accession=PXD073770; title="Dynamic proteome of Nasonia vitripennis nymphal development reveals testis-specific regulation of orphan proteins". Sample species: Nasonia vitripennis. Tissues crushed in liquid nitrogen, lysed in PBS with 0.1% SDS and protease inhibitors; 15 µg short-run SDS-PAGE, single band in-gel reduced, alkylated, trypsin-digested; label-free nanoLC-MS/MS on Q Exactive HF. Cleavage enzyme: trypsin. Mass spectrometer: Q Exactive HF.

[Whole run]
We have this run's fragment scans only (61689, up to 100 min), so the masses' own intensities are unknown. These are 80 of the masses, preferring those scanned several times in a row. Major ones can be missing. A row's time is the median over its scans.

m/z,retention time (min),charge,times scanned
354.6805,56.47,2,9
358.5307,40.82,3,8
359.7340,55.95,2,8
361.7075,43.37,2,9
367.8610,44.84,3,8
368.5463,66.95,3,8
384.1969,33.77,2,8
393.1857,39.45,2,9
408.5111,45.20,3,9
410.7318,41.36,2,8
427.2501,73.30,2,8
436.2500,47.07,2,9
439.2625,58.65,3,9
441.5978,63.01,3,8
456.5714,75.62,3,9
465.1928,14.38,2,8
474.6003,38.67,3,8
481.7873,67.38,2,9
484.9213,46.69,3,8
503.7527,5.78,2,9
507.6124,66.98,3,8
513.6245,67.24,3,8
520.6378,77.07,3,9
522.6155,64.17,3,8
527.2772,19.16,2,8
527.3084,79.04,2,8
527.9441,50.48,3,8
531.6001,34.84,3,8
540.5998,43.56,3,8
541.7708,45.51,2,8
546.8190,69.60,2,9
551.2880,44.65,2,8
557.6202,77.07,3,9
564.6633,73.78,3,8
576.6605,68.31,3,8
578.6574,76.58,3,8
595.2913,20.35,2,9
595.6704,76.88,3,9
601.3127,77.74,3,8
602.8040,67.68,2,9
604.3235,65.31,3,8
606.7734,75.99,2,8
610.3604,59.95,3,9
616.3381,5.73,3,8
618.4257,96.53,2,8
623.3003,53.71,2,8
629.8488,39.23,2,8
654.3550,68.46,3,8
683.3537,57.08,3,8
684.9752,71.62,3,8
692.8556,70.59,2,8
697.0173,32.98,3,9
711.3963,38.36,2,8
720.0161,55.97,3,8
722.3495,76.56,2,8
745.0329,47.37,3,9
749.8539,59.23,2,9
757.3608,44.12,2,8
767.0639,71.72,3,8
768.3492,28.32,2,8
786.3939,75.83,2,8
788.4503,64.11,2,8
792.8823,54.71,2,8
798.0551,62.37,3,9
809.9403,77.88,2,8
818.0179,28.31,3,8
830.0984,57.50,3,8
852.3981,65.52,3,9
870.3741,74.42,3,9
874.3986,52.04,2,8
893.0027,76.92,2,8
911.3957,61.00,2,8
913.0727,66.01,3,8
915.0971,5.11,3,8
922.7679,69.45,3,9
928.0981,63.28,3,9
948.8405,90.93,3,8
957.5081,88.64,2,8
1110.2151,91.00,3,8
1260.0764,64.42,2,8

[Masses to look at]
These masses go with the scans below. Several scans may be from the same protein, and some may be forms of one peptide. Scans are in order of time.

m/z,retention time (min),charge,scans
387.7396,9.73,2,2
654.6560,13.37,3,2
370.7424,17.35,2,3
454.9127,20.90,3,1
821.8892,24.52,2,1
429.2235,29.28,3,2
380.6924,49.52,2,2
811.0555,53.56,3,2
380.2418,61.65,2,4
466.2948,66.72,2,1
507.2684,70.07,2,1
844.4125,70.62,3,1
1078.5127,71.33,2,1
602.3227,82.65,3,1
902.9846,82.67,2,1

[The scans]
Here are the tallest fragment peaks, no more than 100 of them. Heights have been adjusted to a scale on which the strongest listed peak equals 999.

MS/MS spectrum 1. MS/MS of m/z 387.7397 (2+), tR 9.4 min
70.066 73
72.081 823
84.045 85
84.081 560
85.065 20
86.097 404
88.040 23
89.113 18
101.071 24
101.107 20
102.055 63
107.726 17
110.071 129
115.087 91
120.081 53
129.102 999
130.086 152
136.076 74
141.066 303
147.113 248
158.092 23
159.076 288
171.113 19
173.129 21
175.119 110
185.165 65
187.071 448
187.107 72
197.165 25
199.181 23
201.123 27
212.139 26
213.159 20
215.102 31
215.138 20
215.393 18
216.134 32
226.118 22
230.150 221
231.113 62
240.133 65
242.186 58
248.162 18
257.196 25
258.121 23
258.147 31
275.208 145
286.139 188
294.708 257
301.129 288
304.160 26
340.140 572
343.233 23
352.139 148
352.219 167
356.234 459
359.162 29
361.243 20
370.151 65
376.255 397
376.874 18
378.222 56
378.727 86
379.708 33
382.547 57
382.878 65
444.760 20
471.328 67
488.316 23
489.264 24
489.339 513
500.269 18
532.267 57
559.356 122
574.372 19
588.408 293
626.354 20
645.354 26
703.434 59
Explained peaks: 147.113 [y1+ +K], 275.208 [y2+ +K], 376.255 [y3+ +T], 489.339 [y4+ +L], 588.408 [y5+ +V], 294.708 [y5++], 703.434 [y6+ +D], 352.219 [y6++], 187.071 [b2+ +AD], 286.139 [b3+ +V], 500.269 [b5+ +LT], 129.102 [y1-H2O+], 130.086 [y1-NH3+], 257.196 [y2-H2O+], 471.328 [y4-H2O+], 159.076 [a2+], 258.147 [a3+], 185.165 [int. VL-CO], 187.107 [int. DV-CO], 212.139 [int. TK-H2O], 213.159 [int. VL], 215.102 [int. DV], 215.138 [int. LT], 230.150 [int. TK], 343.233 [int. LTK], 72.081 [immonium V], 84.081 [immonium K-NH3], 86.097 [immonium L/I], 88.040 [immonium D], 101.107 [immonium K]
Interpretation: ADVLTKK - 0.99
Source protein: Septin (100114230, A0A7M7M2C1)

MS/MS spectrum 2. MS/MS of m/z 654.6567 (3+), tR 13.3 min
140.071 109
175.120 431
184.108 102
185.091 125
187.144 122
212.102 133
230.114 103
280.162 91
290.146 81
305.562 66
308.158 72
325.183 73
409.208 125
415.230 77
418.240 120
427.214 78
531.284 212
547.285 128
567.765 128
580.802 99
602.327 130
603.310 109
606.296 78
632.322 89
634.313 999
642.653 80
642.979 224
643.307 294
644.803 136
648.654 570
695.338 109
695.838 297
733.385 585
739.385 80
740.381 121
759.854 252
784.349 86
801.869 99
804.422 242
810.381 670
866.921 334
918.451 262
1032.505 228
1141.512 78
Explained peaks: 175.120 [y1+ +R], 290.146 [y2+ +D], 418.240 [y3+ +K], 547.285 [y4+ +E], 634.313 [y5+ +S], 733.385 [y6+ +V], 804.422 [y7+ +A], 918.451 [y8+ +N], 1032.505 [y9+ +N], 580.802 [y10++ +K], 695.338 [y12++ +ND], 759.854 [y13++ +E], 810.381 [y14++ +T], 866.921 [y15++ +I], 230.114 [b2+ +QT], 801.869 [y14-NH3++], 212.102 [b2-H2O+], 325.183 [b3-H2O+], 427.214 [b4-NH3+], 784.349 [b7-H2O+], 1141.512 [b10-NH3+], 606.296 [b11-H2O++], 648.654 [precursor-H2O+++]
Interpretation: QTITENDKNNAVSEKDR - 0.99
Source protein: Septin (100114230, A0A7M7M2C1)

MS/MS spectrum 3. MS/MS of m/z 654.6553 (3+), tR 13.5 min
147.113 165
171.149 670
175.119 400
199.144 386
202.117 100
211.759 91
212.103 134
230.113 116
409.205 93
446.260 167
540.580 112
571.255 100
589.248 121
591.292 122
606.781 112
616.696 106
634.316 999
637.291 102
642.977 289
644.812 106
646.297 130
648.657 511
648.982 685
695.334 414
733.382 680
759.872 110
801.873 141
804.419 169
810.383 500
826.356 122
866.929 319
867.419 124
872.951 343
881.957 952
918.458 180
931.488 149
The same precursor as scan 2 and at about the same time. The peaks in common include that scan's y1+, y5+, y6+, y7+, y8+, y12++, y14++ and y15++.
Explained peaks: 175.119 [y1+ +R], 634.316 [y5+], 733.382 [y6+ +V], 804.419 [y7+ +A], 918.458 [y8+ +N], 695.334 [y12++], 810.383 [y14++ +TE], 866.929 [y15++ +I], 230.113 [b2+ +QT], 801.873 [y14-NH3++], 212.103 [b2-H2O+], 571.255 [b10-NH3++], 606.781 [b11-NH3++], 202.117 [a2+], 648.657 [precursor-H2O+++], 648.982 [precursor-NH3+++]
Interpretation: QTITENDKNNAVSEKDR - 0.99
Source protein: Septin (100114230, A0A7M7M2C1)

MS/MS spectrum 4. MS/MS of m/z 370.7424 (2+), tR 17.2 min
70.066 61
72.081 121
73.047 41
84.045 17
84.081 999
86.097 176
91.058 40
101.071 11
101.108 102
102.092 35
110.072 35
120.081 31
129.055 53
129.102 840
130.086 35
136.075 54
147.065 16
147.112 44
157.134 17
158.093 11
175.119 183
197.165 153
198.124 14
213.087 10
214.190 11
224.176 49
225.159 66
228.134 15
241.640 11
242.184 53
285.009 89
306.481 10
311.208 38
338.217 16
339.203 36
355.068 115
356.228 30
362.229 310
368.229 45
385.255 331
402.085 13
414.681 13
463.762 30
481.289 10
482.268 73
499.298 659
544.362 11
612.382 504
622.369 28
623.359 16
Explained peaks: 175.119 [y1+ +R], 385.255 [y3+ +LP], 612.382 [y6+ +AVG], 356.228 [b4+], 158.093 [y1-NH3+], 368.229 [y3-NH3+], 338.217 [b4-H2O+], 339.203 [b4-NH3+], 101.108 [a1+], 362.229 [precursor-NH3++], 228.134 [int. AVG], 70.066 [immonium P], 72.081 [immonium V], 84.081 [immonium K-NH3], 86.097 [immonium L/I]
Interpretation: KAVGLPR - 0.85; else something else - 0.15
Source protein: Sodium leak channel NALCN (A0A7M7QAX2)

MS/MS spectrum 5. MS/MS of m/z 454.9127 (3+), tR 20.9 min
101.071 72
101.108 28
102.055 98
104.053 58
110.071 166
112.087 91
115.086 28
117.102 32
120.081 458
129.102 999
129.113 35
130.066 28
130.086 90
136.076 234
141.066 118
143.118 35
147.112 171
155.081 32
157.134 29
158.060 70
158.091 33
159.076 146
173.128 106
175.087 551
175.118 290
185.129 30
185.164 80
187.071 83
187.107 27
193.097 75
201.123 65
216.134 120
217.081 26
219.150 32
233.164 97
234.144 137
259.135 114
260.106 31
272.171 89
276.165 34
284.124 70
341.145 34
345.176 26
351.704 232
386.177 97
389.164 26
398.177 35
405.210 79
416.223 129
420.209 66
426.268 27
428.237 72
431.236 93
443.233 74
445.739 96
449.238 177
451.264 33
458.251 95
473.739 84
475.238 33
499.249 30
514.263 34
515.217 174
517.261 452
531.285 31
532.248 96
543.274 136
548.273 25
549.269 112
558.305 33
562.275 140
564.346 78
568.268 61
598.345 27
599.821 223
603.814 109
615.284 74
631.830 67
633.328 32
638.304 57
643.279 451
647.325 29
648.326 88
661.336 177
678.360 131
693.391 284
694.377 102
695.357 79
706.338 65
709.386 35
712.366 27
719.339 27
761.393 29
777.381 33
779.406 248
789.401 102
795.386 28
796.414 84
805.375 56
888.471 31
Explained peaks: 175.118 [y1+ +R], 351.704 [y6++], 416.223 [y7++ +E], 473.739 [y8++ +D], 661.336 [b5+], 805.375 [b7+ +SG], 158.091 [y1-NH3+], 428.237 [y3-NH3+], 598.345 [y5-NH3+], 543.274 [y9-NH3++], 599.821 [y10-NH3++], 233.164 [a2+], 449.238 [precursor-NH3+++], 514.263 [int. LRDE], 102.055 [immonium E], 112.087 [immonium R-NH3], 120.081 [immonium F], 129.113 [immonium R]
Interpretation: FLRDESGLNRR - 0.98
Source protein: Septin (100114230, A0A7M7M2C1)

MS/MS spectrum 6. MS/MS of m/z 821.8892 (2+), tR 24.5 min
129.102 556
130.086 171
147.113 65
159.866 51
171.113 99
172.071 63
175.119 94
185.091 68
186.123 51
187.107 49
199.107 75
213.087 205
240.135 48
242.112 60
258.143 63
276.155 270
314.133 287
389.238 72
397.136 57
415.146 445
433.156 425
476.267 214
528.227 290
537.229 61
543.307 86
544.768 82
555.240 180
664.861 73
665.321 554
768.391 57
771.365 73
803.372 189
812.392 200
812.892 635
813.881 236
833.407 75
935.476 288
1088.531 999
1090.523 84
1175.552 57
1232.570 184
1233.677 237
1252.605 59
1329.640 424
Explained peaks: 175.119 [y1+ +R], 833.407 [y8+], 1088.531 [y11+ +PSA], 544.768 [y11++], 1175.552 [y12+ +S], 1232.570 [y13+ +G], 1329.640 [y14+ +P], 665.321 [y14++], 771.365 [y16++ +PD], 199.107 [b2+ +TP], 314.133 [b3+ +D], 555.240 [b6+ +PGS], 537.229 [b6-H2O+], 171.113 [a2+], 185.091 [int. SP], 213.087 [int. PD], 242.112 [int. PGS]
Interpretation: TPDPGSPSAAQTASAER - 0.99
Source protein: Microtubule-associated protein (A0A7M7PY68)

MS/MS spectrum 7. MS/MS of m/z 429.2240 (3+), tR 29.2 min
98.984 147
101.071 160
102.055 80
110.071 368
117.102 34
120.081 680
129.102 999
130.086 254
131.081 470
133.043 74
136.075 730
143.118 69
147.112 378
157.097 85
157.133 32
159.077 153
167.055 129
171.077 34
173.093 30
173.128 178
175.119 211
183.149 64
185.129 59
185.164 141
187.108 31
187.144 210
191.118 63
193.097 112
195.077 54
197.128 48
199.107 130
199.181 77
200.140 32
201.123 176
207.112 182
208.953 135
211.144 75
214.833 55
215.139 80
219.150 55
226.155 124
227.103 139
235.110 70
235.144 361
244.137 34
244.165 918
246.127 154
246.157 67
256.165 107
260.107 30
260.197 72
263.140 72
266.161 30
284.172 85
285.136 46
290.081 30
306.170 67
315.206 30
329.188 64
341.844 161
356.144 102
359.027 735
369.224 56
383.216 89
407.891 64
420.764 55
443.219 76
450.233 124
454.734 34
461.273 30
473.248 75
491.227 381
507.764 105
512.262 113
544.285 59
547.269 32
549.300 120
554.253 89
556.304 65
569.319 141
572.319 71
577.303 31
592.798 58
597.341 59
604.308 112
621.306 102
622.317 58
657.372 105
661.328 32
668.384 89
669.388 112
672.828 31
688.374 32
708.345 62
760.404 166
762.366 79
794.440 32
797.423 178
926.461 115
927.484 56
Explained peaks: 175.119 [y1+ +R], 246.157 [y2+ +A], 383.216 [y3+ +H], 569.319 [y5+ +SV], 668.384 [y6+ +V], 797.423 [y7+ +E], 926.461 [y8+ +E], 512.262 [y9++ +P], 341.844 [y9+++], 263.140 [b2+ +YV], 454.734 [y8-H2O++], 547.269 [b10-H2O++], 235.144 [a2+], 102.055 [immonium E], 110.071 [immonium H], 136.075 [immonium Y]
Interpretation: YVPEEVSVHAR - 0.99
Source protein: alpha-glucosidase (A0A7M7GDQ7)

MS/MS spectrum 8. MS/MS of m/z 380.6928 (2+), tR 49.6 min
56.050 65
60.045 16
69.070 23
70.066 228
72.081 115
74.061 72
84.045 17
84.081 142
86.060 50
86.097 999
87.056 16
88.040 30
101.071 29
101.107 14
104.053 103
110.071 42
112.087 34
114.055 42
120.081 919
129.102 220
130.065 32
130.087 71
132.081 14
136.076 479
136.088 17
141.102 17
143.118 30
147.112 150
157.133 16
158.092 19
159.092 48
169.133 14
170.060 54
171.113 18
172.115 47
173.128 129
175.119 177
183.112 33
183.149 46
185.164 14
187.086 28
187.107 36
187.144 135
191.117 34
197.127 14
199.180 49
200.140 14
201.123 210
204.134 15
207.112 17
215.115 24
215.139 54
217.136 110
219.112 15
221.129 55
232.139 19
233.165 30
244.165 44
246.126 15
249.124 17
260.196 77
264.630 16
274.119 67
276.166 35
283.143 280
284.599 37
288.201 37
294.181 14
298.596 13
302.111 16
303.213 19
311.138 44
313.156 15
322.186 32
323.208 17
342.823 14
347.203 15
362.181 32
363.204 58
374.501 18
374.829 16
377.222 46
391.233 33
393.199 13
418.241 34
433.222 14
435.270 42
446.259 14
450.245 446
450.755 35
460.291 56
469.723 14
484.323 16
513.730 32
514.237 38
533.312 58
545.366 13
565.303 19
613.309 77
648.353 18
Explained peaks: -
Interpretation: unidentified

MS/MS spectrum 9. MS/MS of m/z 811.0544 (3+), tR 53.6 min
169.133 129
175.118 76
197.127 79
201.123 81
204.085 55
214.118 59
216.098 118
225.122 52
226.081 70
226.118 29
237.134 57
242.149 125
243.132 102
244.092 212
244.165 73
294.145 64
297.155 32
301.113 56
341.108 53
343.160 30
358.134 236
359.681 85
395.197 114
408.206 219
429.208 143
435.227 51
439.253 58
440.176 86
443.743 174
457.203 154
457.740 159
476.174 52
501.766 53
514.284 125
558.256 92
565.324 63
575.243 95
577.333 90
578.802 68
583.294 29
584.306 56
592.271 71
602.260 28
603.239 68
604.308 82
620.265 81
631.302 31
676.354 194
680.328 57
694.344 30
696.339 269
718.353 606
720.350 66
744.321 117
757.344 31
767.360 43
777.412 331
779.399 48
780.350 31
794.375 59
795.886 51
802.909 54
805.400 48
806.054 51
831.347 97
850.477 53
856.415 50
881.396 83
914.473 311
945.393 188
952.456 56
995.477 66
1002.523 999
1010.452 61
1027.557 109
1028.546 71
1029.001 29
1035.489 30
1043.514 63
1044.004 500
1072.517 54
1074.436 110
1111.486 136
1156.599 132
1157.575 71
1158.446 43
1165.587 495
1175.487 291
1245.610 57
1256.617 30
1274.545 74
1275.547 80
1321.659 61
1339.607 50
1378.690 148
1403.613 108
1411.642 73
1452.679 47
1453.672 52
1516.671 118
Explained peaks: -
Interpretation: unidentified
Part of the spectrum fits: KM(+15.99)AASVNPVIEVTENSGEYTM(+15.99)K/3 at m/z 810.72, with 395.197 [y3+], 558.256 [y4+], 604.308 [b6+], 718.353 [b7+], 744.321 [y6+], 914.473 [b9+], 945.393 [y8+], 1027.557 [b10+], 1074.436 [y9+], 1156.599 [b11+], 1175.487 [y10+]

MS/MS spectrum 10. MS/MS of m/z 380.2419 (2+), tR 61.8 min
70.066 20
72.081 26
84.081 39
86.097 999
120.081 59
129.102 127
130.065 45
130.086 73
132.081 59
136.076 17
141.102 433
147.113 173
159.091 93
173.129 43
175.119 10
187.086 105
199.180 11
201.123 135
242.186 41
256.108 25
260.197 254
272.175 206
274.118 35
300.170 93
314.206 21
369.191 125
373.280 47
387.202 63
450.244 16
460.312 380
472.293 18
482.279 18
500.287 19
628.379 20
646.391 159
Explained peaks: 147.113 [y1+ +K], 260.197 [y2+ +I], 373.280 [y3+ +L], 460.312 [y4+ +S], 300.170 [b3+ +KNG], 387.202 [b4+ +S], 500.287 [b5+ +L], 129.102 [y1-H2O+], 130.086 [y1-NH3+], 242.186 [y2-H2O+], 369.191 [b4-H2O+], 272.175 [a3+], 173.129 [int. SL-CO], 201.123 [int. SL], 314.206 [int. SLI], 84.081 [immonium K-NH3], 86.097 [immonium L/I]
Interpretation: KNGSLIK - 0.90
Source protein: Uncharacterized protein (A0A7M7Q0G8)

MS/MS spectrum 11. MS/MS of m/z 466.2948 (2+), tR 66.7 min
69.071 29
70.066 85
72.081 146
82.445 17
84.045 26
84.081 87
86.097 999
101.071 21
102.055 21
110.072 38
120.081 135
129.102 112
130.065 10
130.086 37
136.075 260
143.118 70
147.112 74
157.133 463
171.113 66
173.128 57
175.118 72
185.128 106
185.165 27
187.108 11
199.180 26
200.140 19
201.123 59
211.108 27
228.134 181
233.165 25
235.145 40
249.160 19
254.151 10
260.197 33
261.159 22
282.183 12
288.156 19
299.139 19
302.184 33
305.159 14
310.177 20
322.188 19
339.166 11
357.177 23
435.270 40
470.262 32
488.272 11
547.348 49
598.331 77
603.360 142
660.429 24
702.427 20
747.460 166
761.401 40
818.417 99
Explained peaks: 147.112 [y1+ +K], 260.197 [y2+ +I], 547.348 [y5+ +SSI], 660.429 [y6+ +L], 747.460 [y7+ +S], 185.128 [b2+ +AI], 129.102 [y1-H2O+], 130.086 [y1-NH3+], 254.151 [b3-H2O+], 157.133 [a2+], 173.128 [int. IS-CO], 201.123 [int. IS], 288.156 [int. SLS], 84.081 [immonium K-NH3], 86.097 [immonium L/I]
Interpretation: AISLSSIIK - 0.99
Source protein: alpha-glucosidase (A0A7M7GDQ7)
Further peaks fit a co-eluting peptide: IGYYLFR/2 at m/z 466.25, with 171.113 [b2+], 175.118 [y1+], 322.188 [y2+], 435.270 [y3+], 598.331 [y4+], 761.401 [y5+], 818.417 [y6+]

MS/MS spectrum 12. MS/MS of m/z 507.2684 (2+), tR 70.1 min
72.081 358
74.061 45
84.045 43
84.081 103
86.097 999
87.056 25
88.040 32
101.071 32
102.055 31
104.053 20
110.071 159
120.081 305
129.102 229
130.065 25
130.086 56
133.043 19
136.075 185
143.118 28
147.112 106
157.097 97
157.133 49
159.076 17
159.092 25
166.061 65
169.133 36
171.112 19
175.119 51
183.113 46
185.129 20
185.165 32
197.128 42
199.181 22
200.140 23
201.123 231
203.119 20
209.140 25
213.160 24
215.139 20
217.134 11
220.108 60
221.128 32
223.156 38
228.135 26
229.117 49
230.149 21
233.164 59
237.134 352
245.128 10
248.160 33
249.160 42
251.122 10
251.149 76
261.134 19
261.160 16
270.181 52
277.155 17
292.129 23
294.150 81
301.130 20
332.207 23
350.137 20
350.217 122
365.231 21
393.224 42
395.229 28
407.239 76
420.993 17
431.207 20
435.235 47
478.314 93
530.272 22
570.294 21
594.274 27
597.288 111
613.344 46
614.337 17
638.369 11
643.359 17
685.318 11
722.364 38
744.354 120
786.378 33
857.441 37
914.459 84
Explained peaks: 147.112 [y1+ +K], 248.160 [y2+ +T], 395.229 [y3+ +F], 597.288 [y5+ +SD], 744.354 [y6+ +F], 857.441 [y7+ +L], 914.459 [y8+ +G], 157.097 [b2+ +VG], 270.181 [b3+ +L], 130.086 [y1-NH3+], 230.149 [y2-H2O+], 129.102 [a2+], 143.118 [int. GL-CO], 171.112 [int. GL], 233.164 [int. LF-CO], 261.160 [int. LF], 72.081 [immonium V], 74.061 [immonium T], 84.081 [immonium K-NH3], 86.097 [immonium L/I], 88.040 [immonium D], 120.081 [immonium F]
Interpretation: VGLFSDFTK - 0.99
Source protein: alpha-glucosidase (A0A7M7GDQ7)

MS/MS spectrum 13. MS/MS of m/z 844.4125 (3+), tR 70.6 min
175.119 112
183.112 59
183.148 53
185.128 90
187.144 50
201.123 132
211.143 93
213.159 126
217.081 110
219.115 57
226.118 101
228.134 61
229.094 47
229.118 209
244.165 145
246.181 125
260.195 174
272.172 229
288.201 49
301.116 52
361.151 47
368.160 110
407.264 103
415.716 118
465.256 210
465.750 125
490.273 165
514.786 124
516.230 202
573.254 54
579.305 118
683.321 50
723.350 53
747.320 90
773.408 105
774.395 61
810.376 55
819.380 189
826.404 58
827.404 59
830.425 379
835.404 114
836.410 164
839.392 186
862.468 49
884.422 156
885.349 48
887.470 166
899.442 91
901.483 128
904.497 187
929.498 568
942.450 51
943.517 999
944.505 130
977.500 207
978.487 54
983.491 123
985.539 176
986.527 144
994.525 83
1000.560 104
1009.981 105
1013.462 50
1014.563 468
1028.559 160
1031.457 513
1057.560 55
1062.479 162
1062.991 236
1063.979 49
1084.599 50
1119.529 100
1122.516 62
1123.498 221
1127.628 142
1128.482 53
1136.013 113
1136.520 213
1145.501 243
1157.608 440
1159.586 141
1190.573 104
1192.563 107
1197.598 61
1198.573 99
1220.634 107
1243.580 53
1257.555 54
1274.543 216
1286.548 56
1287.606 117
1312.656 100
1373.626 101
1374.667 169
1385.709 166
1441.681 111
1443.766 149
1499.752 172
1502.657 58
Explained peaks: 260.195 [y2+ +IK], 407.264 [y3+ +F], 819.380 [y6+ +HC(+57.02)D], 1031.457 [y8+ +PD], 516.230 [y8++], 1145.501 [y9+ +N], 573.254 [y9++], 1274.543 [y10+ +E], 1373.626 [y11+ +V], 1502.657 [y12+ +E], 490.273 [b4+], 773.408 [b6+ +PW], 830.425 [b7+ +G], 415.716 [b7++], 929.498 [b8+ +V], 465.256 [b8++], 1028.559 [b9+ +V], 514.786 [b9++], 1157.608 [b10+ +E], 579.305 [b10++], 1385.709 [b12+ +VE], 1499.752 [b13+ +N], 1062.479 [b18++], 1136.013 [b19++ +F], 1192.563 [b20++ +I], 1013.462 [y8-H2O+], 1128.482 [y9-NH3+], 1136.520 [b19++ isotope]
Interpretation: GRLYPWGVVEVENPDHC(+57.02)DFIK as its M+1 isotope - 0.99
Source protein: Septin (100114230, A0A7M7M2C1)

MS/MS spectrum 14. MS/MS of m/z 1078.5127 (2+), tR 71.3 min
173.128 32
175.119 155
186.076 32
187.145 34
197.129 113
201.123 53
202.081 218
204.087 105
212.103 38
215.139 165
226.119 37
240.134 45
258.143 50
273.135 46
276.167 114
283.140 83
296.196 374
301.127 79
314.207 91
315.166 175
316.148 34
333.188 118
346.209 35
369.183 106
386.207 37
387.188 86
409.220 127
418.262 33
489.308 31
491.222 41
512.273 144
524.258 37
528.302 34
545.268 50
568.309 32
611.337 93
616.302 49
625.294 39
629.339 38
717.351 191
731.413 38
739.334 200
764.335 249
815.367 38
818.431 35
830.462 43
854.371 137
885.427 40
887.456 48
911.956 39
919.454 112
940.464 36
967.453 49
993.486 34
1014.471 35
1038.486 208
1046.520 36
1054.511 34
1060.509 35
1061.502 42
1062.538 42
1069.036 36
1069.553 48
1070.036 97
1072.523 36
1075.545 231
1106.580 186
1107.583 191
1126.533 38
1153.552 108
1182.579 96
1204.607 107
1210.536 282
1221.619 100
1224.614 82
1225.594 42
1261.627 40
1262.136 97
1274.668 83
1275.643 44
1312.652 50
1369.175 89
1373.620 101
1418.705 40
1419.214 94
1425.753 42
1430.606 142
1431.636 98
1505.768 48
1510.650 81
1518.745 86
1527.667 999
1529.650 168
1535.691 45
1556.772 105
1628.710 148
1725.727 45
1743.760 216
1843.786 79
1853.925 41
Explained peaks: 175.119 [y1+ +R], 409.220 [y3+ +SF], 625.294 [y5+ +TD], 739.334 [y6+ +N], 854.371 [y7+ +D], 967.453 [y8+ +I], 1038.486 [y9+ +A], 1210.536 [y11+ +GD], 1373.620 [y12+ +Y], 1430.606 [y13+ +G], 1527.667 [y14+ +P], 764.335 [y14++], 1628.710 [y15+ +T], 1743.760 [y16+ +D], 215.139 [b2+ +LT], 314.207 [b3+ +V], 528.302 [b5+ +VD], 629.339 [b6+ +T], 1510.650 [y14-NH3+], 1725.727 [y16-H2O+], 197.129 [b2-H2O+], 296.196 [b3-H2O+], 611.337 [b6-H2O+], 187.145 [a2+], 173.128 [int. TV-CO], 201.123 [int. TV], 316.148 [int. VDT]
Interpretation: LTVVDTPGYGDAIDNTDSFR - 0.99
Source protein: Septin (100114230, A0A7M7M2C1)

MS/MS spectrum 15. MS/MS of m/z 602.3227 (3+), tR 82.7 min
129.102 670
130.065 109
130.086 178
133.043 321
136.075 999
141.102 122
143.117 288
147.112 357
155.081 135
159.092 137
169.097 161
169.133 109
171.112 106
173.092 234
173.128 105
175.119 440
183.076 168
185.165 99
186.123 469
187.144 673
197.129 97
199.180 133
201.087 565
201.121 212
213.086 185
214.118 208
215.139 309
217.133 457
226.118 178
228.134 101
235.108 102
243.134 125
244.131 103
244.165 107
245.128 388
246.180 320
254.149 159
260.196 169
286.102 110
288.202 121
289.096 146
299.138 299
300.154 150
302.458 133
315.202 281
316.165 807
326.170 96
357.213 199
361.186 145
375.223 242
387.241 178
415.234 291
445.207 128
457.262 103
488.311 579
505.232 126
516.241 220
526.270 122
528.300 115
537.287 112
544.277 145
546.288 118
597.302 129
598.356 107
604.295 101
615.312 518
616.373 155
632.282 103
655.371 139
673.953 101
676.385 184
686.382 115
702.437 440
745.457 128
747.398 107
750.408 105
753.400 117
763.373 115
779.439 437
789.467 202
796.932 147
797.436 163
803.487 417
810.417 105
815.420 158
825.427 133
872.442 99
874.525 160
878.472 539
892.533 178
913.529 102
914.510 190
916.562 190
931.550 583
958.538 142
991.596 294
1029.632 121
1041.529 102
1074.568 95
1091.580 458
Explained peaks: 147.112 [y1+ +K], 246.180 [y2+ +V], 375.223 [y3+ +E], 488.311 [y4+ +L], 702.437 [y6+ +TL], 803.487 [y7+ +T], 874.525 [y8+ +A], 931.550 [y9+ +G], 1091.580 [y10+ +C(+57.02)], 546.288 [y10++], 753.400 [y14++], 201.087 [b2+ +EA], 300.154 [b3+ +V], 544.277 [b5+ +PF], 615.312 [b6+ +A], 129.102 [y1-H2O+], 130.086 [y1-NH3+], 357.213 [y3-H2O+], 913.529 [y9-H2O+], 914.510 [y9-NH3+], 457.262 [y9-H2O++], 537.287 [y10-H2O++], 183.076 [b2-H2O+], 526.270 [b5-H2O+], 597.302 [b6-H2O+], 173.092 [a2+], 289.096 [int. C(+57.02)GA], 316.165 [int. PFA], 415.234 [int. AVPF], 632.282 [int. PFAVC(+57.02)G], 133.043 [immonium C(cam)]
Interpretation: EAVPFAVC(+57.02)GATTLLEVK - 0.99
Source protein: Septin (100114230, A0A7M7M2C1)

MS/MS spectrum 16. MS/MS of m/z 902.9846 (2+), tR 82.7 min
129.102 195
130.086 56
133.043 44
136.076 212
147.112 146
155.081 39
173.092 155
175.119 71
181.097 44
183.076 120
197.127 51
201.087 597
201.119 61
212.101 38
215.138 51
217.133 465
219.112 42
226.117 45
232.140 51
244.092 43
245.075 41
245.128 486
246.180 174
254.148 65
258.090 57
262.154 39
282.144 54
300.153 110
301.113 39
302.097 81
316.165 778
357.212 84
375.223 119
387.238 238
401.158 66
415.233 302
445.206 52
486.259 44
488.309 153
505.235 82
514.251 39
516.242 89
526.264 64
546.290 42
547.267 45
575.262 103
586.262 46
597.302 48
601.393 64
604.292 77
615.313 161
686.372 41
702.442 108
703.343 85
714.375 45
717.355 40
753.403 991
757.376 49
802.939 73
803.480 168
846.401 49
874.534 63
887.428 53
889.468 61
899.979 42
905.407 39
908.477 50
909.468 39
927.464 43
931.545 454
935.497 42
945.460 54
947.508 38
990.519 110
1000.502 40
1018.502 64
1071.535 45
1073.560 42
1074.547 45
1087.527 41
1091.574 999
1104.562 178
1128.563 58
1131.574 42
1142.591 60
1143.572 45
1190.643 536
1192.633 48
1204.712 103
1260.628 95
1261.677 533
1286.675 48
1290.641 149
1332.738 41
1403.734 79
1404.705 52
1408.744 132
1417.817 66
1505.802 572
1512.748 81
The same neutral mass as scan 15, at another charge and at about the same time. The peaks in common include scan 15's y3+, y4+, y6+, y7+, y9+, y10+, y10++ and y14++.
Explained peaks: 147.112 [y1+ +K], 246.180 [y2+ +V], 375.223 [y3+ +E], 488.309 [y4+ +L], 601.393 [y5+ +L], 702.442 [y6+ +T], 803.480 [y7+ +T], 931.545 [y9+ +GA], 1091.574 [y10+ +C(+57.02)], 546.290 [y10++], 1190.643 [y11+ +V], 1261.677 [y12+ +A], 1408.744 [y13+ +F], 1505.802 [y14+ +P], 753.403 [y14++], 802.939 [y15++ +V], 201.087 [b2+ +EA], 300.153 [b3+ +V], 615.313 [b6+ +PFA], 714.375 [b7+ +V], 129.102 [y1-H2O+], 130.086 [y1-NH3+], 357.212 [y3-H2O+], 1073.560 [y10-H2O+], 1074.547 [y10-NH3+], 183.076 [b2-H2O+], 282.144 [b3-H2O+], 526.264 [b5-H2O+], 597.302 [b6-H2O+], 173.092 [a2+], 197.127 [int. VP], 215.138 [int. TL], 217.133 [int. PF-CO], 219.112 [int. FA], 245.128 [int. PF], 316.165 [int. PFA], 415.233 [int. AVPF], 575.262 [int. PFAVC(+57.02)], 133.043 [immonium C(cam)]
Interpretation: EAVPFAVC(+57.02)GATTLLEVK - 0.90
Source protein: Septin (100114230, A0A7M7M2C1)

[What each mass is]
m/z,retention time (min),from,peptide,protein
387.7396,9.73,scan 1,ADVLTKK,Septin (A0A7M7M2C1)
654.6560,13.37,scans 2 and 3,QTITENDKNNAVSEKDR,Septin (A0A7M7M2C1)
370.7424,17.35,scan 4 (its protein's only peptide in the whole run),KAVGLPR,Sodium leak channel NALCN (A0A7M7QAX2) (rests on one peptide)
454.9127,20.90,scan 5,FLRDESGLNRR,Septin (A0A7M7M2C1)
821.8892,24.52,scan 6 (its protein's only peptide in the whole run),TPDPGSPSAAQTASAER,Microtubule-associated protein (A0A7M7PY68) (rests on one peptide)
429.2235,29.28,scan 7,YVPEEVSVHAR,alpha-glucosidase (A0A7M7GDQ7)
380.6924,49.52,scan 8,unlabelled,-
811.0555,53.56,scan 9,unlabelled,-
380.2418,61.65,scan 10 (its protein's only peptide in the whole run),KNGSLIK,Uncharacterized protein (A0A7M7Q0G8) (rests on one peptide)
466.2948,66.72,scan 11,AISLSSIIK,alpha-glucosidase (A0A7M7GDQ7)
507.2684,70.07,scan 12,VGLFSDFTK,alpha-glucosidase (A0A7M7GDQ7)
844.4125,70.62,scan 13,GRLYPWGVVEVENPDHC(+57.02)DFIK as its M+1 isotope,Septin (A0A7M7M2C1)
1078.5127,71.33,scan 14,LTVVDTPGYGDAIDNTDSFR,Septin (A0A7M7M2C1)
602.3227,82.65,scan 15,EAVPFAVC(+57.02)GATTLLEVK,Septin (A0A7M7M2C1)
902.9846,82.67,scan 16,EAVPFAVC(+57.02)GATTLLEVK,Septin (A0A7M7M2C1)

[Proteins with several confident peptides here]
- Scans 1, 2, 3, 5, 13, 14, 15 and 16: 6 peptides of Septin (100114230, A0A7M7M2C1). These scans cover residues 103-122, 135-145, 190-196, 239-255, 261-281 and 321-337 of its 365 residues.
- Scans 7, 11 and 12: 3 peptides of alpha-glucosidase (A0A7M7GDQ7). These scans cover residues 213-221, 238-246 and 595-605 of its 641 residues.